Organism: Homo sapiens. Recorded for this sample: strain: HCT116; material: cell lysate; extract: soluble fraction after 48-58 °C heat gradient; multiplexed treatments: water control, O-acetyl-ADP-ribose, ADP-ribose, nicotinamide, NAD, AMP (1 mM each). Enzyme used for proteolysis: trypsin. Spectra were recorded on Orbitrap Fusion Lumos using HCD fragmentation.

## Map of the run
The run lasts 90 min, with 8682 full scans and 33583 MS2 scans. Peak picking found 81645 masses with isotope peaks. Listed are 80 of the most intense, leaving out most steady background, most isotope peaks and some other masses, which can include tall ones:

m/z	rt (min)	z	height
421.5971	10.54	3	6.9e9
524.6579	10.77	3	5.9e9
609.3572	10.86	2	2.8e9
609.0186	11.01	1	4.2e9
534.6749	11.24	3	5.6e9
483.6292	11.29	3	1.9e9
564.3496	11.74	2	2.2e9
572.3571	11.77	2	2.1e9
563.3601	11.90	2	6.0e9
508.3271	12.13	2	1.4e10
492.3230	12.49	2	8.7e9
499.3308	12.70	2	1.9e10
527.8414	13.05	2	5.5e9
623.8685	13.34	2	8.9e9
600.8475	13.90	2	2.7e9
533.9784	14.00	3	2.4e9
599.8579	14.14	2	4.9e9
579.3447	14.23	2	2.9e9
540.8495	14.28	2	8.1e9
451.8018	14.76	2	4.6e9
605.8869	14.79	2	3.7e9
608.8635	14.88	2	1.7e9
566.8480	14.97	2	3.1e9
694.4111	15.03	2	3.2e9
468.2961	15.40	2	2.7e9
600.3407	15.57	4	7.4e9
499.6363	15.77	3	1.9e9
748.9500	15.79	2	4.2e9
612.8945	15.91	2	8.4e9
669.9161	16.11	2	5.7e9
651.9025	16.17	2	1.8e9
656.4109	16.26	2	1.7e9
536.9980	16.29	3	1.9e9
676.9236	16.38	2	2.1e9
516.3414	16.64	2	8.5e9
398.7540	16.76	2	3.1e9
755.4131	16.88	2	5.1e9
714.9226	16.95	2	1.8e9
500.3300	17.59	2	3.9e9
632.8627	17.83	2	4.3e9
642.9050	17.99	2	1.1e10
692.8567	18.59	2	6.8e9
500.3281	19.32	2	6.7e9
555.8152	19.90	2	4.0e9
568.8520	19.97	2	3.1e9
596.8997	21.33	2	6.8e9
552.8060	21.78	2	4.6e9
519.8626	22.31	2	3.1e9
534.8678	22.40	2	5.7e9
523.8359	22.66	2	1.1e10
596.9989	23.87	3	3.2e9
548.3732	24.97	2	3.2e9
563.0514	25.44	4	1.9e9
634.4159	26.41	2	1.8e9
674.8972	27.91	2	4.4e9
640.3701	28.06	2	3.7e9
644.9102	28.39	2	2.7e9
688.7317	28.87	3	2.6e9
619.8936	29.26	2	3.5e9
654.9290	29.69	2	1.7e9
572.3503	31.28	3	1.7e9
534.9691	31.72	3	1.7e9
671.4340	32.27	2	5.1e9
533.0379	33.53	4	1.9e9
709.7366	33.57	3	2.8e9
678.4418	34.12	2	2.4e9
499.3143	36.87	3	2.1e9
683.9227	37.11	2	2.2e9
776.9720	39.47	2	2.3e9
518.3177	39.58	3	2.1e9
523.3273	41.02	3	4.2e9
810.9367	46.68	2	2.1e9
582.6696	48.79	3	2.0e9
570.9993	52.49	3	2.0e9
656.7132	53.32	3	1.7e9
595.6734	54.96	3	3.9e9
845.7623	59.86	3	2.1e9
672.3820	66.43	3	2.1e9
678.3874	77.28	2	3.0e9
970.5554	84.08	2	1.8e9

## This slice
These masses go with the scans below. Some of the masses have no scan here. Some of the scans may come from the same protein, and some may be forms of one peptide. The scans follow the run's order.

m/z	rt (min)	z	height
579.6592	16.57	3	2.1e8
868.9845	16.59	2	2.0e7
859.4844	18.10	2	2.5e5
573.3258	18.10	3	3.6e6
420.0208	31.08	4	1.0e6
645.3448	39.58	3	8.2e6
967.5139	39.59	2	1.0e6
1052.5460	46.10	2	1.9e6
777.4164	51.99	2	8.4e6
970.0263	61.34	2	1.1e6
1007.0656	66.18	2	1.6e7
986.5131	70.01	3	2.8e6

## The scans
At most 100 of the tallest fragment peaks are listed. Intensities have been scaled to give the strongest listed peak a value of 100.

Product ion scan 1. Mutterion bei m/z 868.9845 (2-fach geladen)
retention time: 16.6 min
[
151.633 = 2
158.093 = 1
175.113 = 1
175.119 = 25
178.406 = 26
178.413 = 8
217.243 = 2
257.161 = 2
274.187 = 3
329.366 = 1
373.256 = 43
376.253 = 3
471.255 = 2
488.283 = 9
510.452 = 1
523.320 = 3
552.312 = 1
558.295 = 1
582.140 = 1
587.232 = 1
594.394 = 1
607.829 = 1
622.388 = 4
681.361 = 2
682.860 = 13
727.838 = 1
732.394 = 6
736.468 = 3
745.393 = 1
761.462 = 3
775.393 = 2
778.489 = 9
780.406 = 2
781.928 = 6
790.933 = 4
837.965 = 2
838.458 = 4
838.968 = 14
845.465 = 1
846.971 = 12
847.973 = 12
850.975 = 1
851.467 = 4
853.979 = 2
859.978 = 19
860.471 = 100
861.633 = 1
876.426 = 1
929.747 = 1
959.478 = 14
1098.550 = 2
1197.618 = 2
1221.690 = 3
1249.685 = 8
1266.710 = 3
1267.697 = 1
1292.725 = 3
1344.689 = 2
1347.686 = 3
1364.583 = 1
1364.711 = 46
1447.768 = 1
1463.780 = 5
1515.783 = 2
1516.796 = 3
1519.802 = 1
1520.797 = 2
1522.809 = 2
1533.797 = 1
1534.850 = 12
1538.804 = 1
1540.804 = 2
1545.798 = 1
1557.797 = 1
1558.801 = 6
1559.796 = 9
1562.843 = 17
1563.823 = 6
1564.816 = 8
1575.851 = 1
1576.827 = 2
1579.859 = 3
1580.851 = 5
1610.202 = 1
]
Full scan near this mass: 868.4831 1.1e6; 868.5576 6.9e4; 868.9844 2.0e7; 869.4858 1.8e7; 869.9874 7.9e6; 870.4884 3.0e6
Proposed peptide: (tmtpro)-AFVRPSGTEDVVR (99%)
From: Phosphoacetylglucosamine mutase (PGM3, O95394)
Explained peaks: 158.093 [y1-NH3]; 175.119 [y1]; 257.161 [y2-NH3]; 274.187 [y2]; 373.256 [y3]; 376.253 [b1]; 471.255 [y4-NH3]; 488.283 [y4]; 523.320 [b2]; 552.312 [b8-NH3++]; 558.295 [y10++]; 587.232 [int PSGTED]; 594.394 [a3]; 607.829 [y11++]; 622.388 [b3]; 681.361 [y12++]; 682.860 [b10++]; 732.394 [b11++]; 761.462 [b4-NH3]; 775.393 [y7]; 778.489 [b4]; 781.928 [b12++]; 859.978 [p-H2O++]; 860.471 [p-NH3++]; 959.478 [y9]; 1098.550 [y10-NH3]; 1197.618 [y11-NH3]; 1221.690 [a9]; 1249.685 [b9]; 1344.689 [y12-NH3]; 1347.686 [b10-NH3]; 1364.711 [b10]; 1463.780 [b11]; 1534.850 [a12]; 1562.843 [b12]

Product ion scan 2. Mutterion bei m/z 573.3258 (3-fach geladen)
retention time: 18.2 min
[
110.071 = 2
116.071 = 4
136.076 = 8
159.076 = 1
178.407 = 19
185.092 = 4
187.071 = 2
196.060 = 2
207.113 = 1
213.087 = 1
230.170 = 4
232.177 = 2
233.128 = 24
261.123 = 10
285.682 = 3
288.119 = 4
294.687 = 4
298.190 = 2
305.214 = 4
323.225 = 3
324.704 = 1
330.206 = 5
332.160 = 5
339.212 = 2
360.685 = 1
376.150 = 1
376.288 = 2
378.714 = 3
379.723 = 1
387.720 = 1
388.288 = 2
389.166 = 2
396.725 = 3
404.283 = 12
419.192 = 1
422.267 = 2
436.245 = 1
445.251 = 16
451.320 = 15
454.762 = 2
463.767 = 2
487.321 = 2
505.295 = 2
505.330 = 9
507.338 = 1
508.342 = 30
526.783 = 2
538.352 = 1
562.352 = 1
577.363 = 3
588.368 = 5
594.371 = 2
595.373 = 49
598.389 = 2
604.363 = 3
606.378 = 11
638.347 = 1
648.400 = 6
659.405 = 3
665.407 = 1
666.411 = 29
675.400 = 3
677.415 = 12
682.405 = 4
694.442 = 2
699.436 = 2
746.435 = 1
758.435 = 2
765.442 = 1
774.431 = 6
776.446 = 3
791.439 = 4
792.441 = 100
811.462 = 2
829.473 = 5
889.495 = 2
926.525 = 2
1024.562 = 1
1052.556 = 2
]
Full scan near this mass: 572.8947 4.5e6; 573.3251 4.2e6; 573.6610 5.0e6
Proposed peptide: (tmtpro)-VTTADPYASGK(tmtpro) (99%)
From: Large ribosomal subunit protein bL19m (MRPL19, P49406)
Explained peaks: 136.076 [immonium Y]; 159.076 [int AS]; 185.092 [int DP-CO]; 187.071 [int AD]; 213.087 [int DP]; 233.128 [int PY-CO]; 261.123 [int PY]; 288.119 [int TAD]; 298.190 [y3++]; 305.214 [cleaved tag]; 324.704 [y4-H2O++]; 332.160 [int PYA]; 376.150 [int DPY]; 376.288 [a1]; 389.166 [int TTAD]; 404.283 [b1]; 419.192 [int PYAS]; 451.320 [y1]; 454.762 [y6-H2O++]; 463.767 [y6++]; 487.321 [b2-H2O]; 505.330 [b2]; 508.342 [y2]; 577.363 [y3-H2O]; 588.368 [b3-H2O]; 595.373 [y3]; 606.378 [b3]; 648.400 [y4-H2O]; 659.405 [b4-H2O]; 666.411 [y4]; 677.415 [b4]; 774.431 [b5-H2O]; 792.441 [b5]; 811.462 [y5-H2O]; 829.473 [y5]; 889.495 [b6]; 926.525 [y6]; 1024.562 [a7]; 1052.556 [b7]

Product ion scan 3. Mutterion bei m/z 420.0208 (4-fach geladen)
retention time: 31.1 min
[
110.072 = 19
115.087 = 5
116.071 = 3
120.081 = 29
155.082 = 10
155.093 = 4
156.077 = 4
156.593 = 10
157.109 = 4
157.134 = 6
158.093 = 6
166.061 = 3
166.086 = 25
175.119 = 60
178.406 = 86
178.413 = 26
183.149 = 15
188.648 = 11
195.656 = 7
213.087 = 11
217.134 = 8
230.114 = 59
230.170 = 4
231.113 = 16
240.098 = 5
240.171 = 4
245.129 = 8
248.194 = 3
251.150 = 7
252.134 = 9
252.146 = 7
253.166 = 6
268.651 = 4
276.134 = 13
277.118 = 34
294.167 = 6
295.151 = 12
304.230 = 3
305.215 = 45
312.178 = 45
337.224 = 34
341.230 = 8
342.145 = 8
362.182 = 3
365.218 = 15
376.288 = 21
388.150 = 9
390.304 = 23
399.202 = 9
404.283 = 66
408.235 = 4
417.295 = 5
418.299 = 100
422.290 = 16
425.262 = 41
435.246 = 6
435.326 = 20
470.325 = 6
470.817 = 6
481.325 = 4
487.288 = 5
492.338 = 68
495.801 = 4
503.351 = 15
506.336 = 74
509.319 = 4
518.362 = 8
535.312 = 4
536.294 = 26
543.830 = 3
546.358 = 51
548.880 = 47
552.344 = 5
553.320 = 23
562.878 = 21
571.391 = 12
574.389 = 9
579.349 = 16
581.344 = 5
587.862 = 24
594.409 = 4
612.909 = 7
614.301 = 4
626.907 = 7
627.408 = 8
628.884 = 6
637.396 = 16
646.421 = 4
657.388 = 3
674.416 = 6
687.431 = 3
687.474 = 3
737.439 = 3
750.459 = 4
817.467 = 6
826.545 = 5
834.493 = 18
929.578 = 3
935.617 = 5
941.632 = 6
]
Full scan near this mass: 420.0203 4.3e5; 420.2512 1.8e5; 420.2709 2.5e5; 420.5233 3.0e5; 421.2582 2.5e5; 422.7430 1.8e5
Proposed peptide: (tmtpro)-VVAIRPAIQIHR (99%)
From: Chondroitin sulfate proteoglycan 4 (CSPG4, Q6UVK1)
Explained peaks: 110.072 [immonium H]; 156.593 [y2++]; 157.109 [y1-H2O]; 158.093 [y1-NH3]; 175.119 [y1]; 268.651 [y4-NH3++]; 294.167 [y2-H2O]; 295.151 [y2-NH3]; 305.215 [cleaved tag]; 312.178 [y2]; 341.230 [int AIR]; 376.288 [a1]; 404.283 [b1]; 408.235 [y3-NH3]; 422.290 [b5++]; 425.262 [y3]; 470.817 [b6++]; 487.288 [y8-NH3++]; 495.801 [y8++]; 503.351 [b2]; 506.336 [b7++]; 535.312 [y4-H2O]; 536.294 [y4-NH3]; 543.830 [y9-NH3++]; 552.344 [y9++]; 553.320 [y4]; 562.878 [b8++]; 574.389 [b3]; 579.349 [y10-NH3++]; 587.862 [y10++]; 626.907 [b9++]; 627.408 [b9++ 13C]; 628.884 [y11-NH3++]; 637.396 [y11++]; 687.474 [b4]; 737.439 [y6]; 817.467 [y7-NH3]; 826.545 [b5-NH3]; 834.493 [y7]

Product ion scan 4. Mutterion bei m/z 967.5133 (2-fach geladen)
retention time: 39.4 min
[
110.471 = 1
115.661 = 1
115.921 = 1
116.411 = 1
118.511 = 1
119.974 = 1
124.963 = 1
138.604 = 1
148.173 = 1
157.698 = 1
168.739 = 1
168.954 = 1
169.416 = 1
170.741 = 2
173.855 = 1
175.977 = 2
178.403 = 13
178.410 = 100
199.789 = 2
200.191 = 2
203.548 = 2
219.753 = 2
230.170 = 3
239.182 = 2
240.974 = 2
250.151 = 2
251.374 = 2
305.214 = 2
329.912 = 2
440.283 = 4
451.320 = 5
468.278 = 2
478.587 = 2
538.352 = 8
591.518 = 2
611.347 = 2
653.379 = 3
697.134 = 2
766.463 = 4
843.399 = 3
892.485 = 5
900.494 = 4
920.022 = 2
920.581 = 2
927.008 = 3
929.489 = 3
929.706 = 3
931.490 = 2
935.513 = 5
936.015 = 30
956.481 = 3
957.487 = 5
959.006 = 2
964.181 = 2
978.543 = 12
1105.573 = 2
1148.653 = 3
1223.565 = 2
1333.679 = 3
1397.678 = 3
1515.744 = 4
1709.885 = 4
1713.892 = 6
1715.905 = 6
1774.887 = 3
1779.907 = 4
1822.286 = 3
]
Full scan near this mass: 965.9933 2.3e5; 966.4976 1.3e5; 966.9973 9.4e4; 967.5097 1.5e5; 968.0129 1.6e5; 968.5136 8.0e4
Proposed peptide: (tmtpro)-YGNM(ox)GLPDIDSK(tmtpro) (99%)
From: Protein unc-93 homolog B1 (UNC93B1, Q9H1C4)
Explained peaks: 305.214 [cleaved tag]; 440.283 [a1]; 451.320 [y1]; 468.278 [b1]; 538.352 [y2]; 611.347 [a3]; 653.379 [y3]; 766.463 [y4]; 843.399 [b5]; 892.485 [b6-CH4SO]; 935.513 [p-CH4SO++]; 956.481 [b6]; 959.006 [p-NH3++]; 978.543 [y6]; 1148.653 [y8]

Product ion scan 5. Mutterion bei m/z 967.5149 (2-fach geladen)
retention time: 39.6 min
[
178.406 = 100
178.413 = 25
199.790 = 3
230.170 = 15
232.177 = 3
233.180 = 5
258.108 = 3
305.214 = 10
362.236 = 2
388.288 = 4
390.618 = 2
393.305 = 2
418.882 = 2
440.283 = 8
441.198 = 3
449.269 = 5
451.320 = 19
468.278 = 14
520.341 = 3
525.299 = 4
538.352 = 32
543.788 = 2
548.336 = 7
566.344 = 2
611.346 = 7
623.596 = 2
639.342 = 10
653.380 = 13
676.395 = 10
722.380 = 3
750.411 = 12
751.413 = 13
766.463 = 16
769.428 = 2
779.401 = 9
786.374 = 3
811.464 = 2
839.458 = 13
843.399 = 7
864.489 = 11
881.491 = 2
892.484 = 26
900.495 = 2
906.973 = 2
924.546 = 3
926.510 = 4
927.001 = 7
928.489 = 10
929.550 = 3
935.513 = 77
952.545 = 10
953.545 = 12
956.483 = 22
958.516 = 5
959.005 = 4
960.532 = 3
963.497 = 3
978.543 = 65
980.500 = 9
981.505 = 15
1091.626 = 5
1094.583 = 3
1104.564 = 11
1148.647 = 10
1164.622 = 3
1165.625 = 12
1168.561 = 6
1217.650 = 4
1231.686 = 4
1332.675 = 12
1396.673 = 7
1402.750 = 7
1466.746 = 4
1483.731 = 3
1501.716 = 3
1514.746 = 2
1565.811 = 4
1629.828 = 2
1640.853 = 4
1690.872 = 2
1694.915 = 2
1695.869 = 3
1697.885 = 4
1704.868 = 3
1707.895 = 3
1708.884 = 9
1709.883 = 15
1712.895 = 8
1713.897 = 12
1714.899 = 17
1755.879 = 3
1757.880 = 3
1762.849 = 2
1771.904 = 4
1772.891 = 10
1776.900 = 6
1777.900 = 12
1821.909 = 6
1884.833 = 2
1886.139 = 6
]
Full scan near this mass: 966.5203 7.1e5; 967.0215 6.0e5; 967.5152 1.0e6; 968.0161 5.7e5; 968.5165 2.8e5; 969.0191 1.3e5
Same precursor as scan 4 and at about the same time. The peaks in common include scan 4's b5, b6, y1, y2, y3, y4, y6 and y8.
Proposed peptide: (tmtpro)-YGNM(ox)GLPDIDSK(tmtpro) (99%)
From: Protein unc-93 homolog B1 (UNC93B1, Q9H1C4)
Explained peaks: 305.214 [cleaved tag]; 440.283 [a1]; 441.198 [int PDID]; 451.320 [y1]; 468.278 [b1]; 520.341 [y2-H2O]; 525.299 [b2]; 538.352 [y2]; 611.346 [a3]; 639.342 [b3]; 653.380 [y3]; 722.380 [b4-CH4SO]; 766.463 [y4]; 779.401 [b5-CH4SO]; 786.374 [b4]; 843.399 [b5]; 881.491 [y5]; 892.484 [b6-CH4SO]; 928.489 [a6]; 935.513 [p-CH4SO++]; 956.483 [b6]; 958.516 [p-H2O++]; 959.005 [p-NH3++]; 960.532 [y6-H2O]; 978.543 [y6]; 1091.626 [y7]; 1104.564 [b8-CH4SO]; 1148.647 [y8]; 1168.561 [b8]; 1217.650 [b9-CH4SO]; 1231.686 [y9-CH4SO]; 1332.675 [b10-CH4SO]; 1396.673 [b10]; 1402.750 [y11-CH4SO]; 1466.746 [y11]

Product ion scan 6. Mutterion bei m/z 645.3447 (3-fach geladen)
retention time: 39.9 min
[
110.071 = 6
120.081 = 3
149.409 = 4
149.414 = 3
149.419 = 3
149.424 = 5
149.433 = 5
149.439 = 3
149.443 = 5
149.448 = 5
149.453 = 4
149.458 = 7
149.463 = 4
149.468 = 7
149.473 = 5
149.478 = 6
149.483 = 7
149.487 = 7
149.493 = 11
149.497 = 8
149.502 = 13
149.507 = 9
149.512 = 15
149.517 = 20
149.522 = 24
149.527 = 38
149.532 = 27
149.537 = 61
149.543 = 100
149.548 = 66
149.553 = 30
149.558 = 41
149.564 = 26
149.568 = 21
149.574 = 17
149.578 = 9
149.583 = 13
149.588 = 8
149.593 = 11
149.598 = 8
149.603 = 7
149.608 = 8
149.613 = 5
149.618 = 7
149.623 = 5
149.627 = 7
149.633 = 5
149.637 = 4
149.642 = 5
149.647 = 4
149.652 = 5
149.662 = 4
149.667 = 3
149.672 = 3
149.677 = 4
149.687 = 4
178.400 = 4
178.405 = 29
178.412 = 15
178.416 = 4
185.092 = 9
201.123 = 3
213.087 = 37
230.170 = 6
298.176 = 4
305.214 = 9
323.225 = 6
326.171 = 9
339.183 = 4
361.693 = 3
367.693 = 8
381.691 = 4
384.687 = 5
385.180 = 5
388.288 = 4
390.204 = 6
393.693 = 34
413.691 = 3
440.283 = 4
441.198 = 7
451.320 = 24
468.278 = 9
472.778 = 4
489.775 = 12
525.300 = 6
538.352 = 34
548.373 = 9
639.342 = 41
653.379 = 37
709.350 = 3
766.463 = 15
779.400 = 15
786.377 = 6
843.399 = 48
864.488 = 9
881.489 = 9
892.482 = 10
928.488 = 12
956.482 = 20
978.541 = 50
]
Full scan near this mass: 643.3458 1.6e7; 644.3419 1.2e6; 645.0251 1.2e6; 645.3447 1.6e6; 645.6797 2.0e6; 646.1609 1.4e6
The same neutral mass as scan 4, at another charge and at about the same time. Recurring here: that scan's b1, b5, b6, y1, y2, y3, y4 and y6.
Proposed peptide: (tmtpro)-YGNM(ox)GLPDIDSK(tmtpro) (99%)
From: Protein unc-93 homolog B1 (UNC93B1, Q9H1C4)
Explained peaks: 305.214 [cleaved tag]; 326.171 [int LPD]; 440.283 [a1]; 441.198 [int PDID]; 451.320 [y1]; 468.278 [b1]; 489.775 [y6++]; 525.300 [b2]; 538.352 [y2]; 639.342 [b3]; 653.379 [y3]; 766.463 [y4]; 779.400 [b5-CH4SO]; 786.377 [b4]; 843.399 [b5]; 881.489 [y5]; 892.482 [b6-CH4SO]; 928.488 [a6]; 956.482 [b6]; 978.541 [y6]

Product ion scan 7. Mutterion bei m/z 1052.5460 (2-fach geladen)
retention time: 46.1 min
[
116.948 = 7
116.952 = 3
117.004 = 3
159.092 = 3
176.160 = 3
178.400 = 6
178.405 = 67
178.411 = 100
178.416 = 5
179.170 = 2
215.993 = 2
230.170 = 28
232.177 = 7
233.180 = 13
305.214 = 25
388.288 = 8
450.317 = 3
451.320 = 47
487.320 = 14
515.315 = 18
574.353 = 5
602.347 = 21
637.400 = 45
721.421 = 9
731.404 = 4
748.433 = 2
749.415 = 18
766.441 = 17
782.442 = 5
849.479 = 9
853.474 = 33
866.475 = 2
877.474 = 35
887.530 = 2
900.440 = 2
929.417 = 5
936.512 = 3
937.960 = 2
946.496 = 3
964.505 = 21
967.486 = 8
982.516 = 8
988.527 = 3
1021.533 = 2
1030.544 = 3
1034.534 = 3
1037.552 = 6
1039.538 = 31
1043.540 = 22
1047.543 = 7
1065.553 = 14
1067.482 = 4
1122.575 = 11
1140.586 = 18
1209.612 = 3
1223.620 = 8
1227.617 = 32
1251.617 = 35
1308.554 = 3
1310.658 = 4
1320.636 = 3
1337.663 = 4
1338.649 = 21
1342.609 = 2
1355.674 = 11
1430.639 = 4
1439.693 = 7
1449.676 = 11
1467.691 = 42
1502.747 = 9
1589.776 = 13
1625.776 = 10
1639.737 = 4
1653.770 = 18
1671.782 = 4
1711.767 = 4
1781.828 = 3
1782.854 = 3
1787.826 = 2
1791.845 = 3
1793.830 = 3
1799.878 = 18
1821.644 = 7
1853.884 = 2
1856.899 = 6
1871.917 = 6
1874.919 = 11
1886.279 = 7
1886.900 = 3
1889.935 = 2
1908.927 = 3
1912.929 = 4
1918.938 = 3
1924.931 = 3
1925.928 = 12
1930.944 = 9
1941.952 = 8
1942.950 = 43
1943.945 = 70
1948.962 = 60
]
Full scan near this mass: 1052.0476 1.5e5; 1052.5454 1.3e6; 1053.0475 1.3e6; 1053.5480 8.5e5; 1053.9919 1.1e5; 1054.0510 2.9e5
Proposed peptide: (tmtpro)-E(-h2o)VSFQSTGESEWK(tmtpro) (90%)
From: Complement component 1 Q subcomponent-binding protein, mitochondrial (C1QBP, Q07021)
Explained peaks: 159.092 [immonium W]; 305.214 [cleaved tag]; 451.320 [y1]; 487.320 [a2]; 515.315 [b2]; 574.353 [a3]; 602.347 [b3]; 637.400 [y2]; 721.421 [a4]; 731.404 [b4-H2O]; 748.433 [y3-H2O]; 749.415 [b4]; 766.441 [y3]; 849.479 [a5]; 853.474 [y4]; 877.474 [b5]; 936.512 [a6]; 946.496 [b6-H2O]; 964.505 [b6]; 982.516 [y5]; 1021.533 [y6-H2O]; 1037.552 [a7]; 1039.538 [y6]; 1043.540 [p-H2O++]; 1047.543 [b7-H2O]; 1065.553 [b7]; 1122.575 [b8]; 1140.586 [y7]; 1209.612 [y8-H2O]; 1223.620 [a9]; 1227.617 [y8]; 1251.617 [b9]; 1310.658 [a10]; 1320.636 [b10-H2O]; 1337.663 [y9-H2O]; 1338.649 [b10]; 1355.674 [y9]; 1439.693 [a11]; 1449.676 [b11-H2O]; 1467.691 [b11]; 1502.747 [y10]; 1589.776 [y11]; 1625.776 [a12]; 1653.770 [b12]

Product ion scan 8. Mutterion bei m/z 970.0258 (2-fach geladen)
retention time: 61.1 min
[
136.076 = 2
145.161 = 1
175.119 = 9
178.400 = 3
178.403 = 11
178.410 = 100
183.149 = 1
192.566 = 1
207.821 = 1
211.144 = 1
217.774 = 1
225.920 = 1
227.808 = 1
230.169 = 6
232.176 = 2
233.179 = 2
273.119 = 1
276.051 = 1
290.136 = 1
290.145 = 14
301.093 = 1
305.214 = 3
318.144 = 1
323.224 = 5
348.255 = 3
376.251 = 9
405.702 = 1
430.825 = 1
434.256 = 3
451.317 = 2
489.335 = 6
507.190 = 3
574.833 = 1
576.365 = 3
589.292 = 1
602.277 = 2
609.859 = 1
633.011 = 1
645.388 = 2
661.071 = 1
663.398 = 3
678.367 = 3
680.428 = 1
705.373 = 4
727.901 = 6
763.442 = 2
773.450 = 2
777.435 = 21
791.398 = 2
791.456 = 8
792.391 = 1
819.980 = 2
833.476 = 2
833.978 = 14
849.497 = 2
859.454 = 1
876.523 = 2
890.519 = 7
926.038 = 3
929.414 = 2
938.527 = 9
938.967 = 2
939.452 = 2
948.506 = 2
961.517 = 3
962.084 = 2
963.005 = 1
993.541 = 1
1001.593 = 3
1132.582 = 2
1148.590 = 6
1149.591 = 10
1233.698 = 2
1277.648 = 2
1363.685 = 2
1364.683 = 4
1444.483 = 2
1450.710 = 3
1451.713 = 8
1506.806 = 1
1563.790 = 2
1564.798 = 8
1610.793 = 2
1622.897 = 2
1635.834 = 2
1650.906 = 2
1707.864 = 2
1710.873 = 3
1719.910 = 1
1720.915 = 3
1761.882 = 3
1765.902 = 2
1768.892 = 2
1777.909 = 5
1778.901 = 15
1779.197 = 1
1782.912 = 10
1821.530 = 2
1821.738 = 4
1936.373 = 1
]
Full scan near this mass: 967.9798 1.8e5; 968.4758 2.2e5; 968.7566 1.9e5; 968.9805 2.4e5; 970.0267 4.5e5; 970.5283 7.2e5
Proposed peptide: (tmtpro)-ALSSQPIFTTAIDDR (99%)
From: Eukaryotic translation initiation factor 4 gamma 3 (EIF4G3, O43432)
Explained peaks: 175.119 [y1]; 273.119 [y2-NH3]; 290.145 [y2]; 305.214 [cleaved tag]; 348.255 [a1]; 376.251 [b1]; 489.335 [b2]; 576.365 [b3]; 589.292 [y5]; 645.388 [b4-H2O]; 663.398 [b4]; 773.450 [b5-H2O]; 791.456 [b5]; 961.517 [p-NH3++]; 1001.593 [b7]; 1148.590 [y10]; 1363.685 [y12]; 1450.710 [y13]; 1563.790 [y14]

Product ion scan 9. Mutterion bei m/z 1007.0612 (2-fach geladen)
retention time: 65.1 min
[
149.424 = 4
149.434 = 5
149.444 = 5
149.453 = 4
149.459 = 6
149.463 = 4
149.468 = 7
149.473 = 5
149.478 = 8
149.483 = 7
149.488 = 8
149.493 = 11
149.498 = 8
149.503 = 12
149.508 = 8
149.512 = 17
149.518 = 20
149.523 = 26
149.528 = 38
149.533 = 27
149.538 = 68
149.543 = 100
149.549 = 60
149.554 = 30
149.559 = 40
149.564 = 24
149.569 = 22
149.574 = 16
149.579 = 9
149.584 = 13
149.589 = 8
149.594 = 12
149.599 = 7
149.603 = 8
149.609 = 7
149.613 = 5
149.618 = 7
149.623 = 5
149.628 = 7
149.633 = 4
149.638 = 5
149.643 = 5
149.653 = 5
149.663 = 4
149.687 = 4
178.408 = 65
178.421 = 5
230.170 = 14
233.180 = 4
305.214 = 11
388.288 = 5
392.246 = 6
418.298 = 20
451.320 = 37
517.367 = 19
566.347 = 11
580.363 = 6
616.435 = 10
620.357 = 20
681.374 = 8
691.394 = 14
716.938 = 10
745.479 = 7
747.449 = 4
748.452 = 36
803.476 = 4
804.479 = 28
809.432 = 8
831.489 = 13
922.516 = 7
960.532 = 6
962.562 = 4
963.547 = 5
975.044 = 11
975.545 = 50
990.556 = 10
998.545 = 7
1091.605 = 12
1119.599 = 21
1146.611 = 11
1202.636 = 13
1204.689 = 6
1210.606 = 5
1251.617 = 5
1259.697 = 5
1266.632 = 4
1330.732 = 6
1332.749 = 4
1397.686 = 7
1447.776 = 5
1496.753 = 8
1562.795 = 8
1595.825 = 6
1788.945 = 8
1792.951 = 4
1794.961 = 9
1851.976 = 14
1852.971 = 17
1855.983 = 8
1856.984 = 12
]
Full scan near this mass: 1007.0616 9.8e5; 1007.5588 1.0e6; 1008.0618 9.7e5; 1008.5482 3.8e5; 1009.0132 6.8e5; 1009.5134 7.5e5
Proposed peptide: (tmtpro)-LVVEW(diox)QLQDDK(tmtpro) (40%); or something unlisted (60%)
From: NPC intracellular cholesterol transporter 2 (NPC2, P61916), if the peptide is right
Explained peaks: 305.214 [cleaved tag]; 418.298 [b1]; 451.320 [y1]; 517.367 [b2]; 566.347 [y2]; 616.435 [b3]; 681.374 [y3]; 745.479 [b4]; 809.432 [y4]; 922.516 [y5]; 963.547 [b5]; 998.545 [p-NH3++]; 1091.605 [b6]; 1204.689 [b7]; 1251.617 [y7-NH3]; 1332.749 [b8]; 1397.686 [y8]; 1447.776 [b9]; 1496.753 [y9]; 1562.795 [b10]; 1595.825 [y10]

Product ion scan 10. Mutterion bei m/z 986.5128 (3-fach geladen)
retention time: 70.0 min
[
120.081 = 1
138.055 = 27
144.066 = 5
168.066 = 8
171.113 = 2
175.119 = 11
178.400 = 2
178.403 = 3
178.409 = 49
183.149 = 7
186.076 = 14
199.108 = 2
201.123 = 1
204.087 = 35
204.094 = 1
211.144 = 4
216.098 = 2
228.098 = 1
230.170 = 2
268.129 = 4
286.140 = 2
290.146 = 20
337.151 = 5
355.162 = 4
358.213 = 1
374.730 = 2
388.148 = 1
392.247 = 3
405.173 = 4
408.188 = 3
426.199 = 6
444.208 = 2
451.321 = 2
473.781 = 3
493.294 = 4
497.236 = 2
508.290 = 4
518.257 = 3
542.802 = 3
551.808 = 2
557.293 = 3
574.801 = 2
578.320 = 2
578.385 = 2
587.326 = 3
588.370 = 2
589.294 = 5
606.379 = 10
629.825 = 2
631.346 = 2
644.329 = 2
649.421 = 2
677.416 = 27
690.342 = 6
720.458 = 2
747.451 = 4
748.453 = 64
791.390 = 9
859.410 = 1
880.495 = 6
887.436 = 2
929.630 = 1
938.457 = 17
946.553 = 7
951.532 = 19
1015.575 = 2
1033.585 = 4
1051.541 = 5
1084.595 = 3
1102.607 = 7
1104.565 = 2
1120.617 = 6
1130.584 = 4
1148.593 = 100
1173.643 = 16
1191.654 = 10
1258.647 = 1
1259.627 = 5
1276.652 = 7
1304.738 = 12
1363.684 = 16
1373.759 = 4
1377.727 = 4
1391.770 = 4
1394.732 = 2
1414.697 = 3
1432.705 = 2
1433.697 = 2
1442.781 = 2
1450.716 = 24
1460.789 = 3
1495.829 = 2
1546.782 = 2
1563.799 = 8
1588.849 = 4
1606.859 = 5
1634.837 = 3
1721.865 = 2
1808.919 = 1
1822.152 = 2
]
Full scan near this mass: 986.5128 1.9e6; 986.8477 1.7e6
Proposed peptide: (tmtpro)-STIAAPTSSALSSQPIFTTAIDDR with O-linked sugar of composition HexNAc1 (+203.079 Da) (unlocalised) (90%)
From: Eukaryotic translation initiation factor 4 gamma 3 (EIF4G3, O43432)
Explained peaks: 120.081 [immonium F]; 138.055 [oxonium HexNAc fragment]; 144.066 [oxonium HexNAc fragment]; 168.066 [oxonium HexNAc-2H2O]; 171.113 [int PT-CO]; 175.119 [y1]; 183.149 [int PI-CO]; 186.076 [oxonium HexNAc-H2O]; 199.108 [int PT]; 201.123 [int LS]; 204.087 [oxonium HexNAc]; 211.144 [int PI]; 216.098 [int SQ]; 268.129 [int PTS-H2O]; 286.140 [int PTS]; 290.146 [y2]; 358.213 [int PIF]; 388.148 [y3-NH3]; 392.247 [b1]; 405.173 [y3]; 444.208 [int PTSSA]; 493.294 [b2]; 518.257 [y4]; 557.293 [int PTSSAL]; 574.801 [y10++]; 578.385 [a3]; 588.370 [b3-H2O]; 589.294 [y5]; 606.379 [b3]; 629.825 [y11-H2O++]; 631.346 [int PIFTTA]; 649.421 [a4]; 677.416 [b4]; 690.342 [y6]; 720.458 [a5]; 748.453 [b5]; 791.390 [y7]; 938.457 [y8]; 946.553 [b7]; 1015.575 [b8-H2O]; 1033.585 [b8]; 1051.541 [y9]; 1102.607 [b9-H2O]; 1120.617 [b9]; 1130.584 [y10-H2O]; 1148.593 [y10]; 1173.643 [b10-H2O]; 1191.654 [b10]; 1258.647 [y11-H2O]; 1259.627 [y11-NH3]; 1276.652 [y11]; 1304.738 [b11]; 1363.684 [y12]; 1373.759 [b12-H2O]; 1377.727 [Y0++]; 1391.770 [b12]; 1432.705 [y13-H2O]; 1433.697 [y13-NH3]; 1450.716 [y13]; 1460.789 [b13-H2O]; 1546.782 [y14-NH3]; 1563.799 [y14]; 1588.849 [b14-H2O]; 1606.859 [b14]; 1634.837 [y15]; 1721.865 [y16]

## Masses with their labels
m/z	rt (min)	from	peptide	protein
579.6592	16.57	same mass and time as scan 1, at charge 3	(tmtpro)-AFVRPSGTEDVVR	PGM3
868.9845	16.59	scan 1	(tmtpro)-AFVRPSGTEDVVR	PGM3
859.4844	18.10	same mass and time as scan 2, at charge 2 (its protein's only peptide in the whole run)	(tmtpro)-VTTADPYASGK(tmtpro)	MRPL19 (rests on one peptide)
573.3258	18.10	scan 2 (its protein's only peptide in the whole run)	(tmtpro)-VTTADPYASGK(tmtpro)	MRPL19 (rests on one peptide)
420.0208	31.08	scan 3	(tmtpro)-VVAIRPAIQIHR	CSPG4
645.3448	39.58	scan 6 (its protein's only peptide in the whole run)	(tmtpro)-YGNM(ox)GLPDIDSK(tmtpro)	UNC93B1 (rests on one peptide)
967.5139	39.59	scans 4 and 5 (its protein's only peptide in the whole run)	(tmtpro)-YGNM(ox)GLPDIDSK(tmtpro)	UNC93B1 (rests on one peptide)
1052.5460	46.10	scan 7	(tmtpro)-E(-h2o)VSFQSTGESEWK(tmtpro)	C1QBP
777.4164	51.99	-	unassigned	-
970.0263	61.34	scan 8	(tmtpro)-ALSSQPIFTTAIDDR	EIF4G3
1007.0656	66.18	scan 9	(tmtpro)-LVVEW(diox)QLQDDK(tmtpro) (only a guess)	NPC2, if the peptide is right
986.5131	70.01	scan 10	(tmtpro)-STIAAPTSSALSSQPIFTTAIDDR and O-linked sugar of composition HexNAc1 (+203.079 Da), position not fixed by the fragments	EIF4G3

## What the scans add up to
- Scans 8 and 10: 2 peptides of Eukaryotic translation initiation factor 4 gamma 3 (EIF4G3, O43432). These scans cover residues 277-300 of its 1585 residues.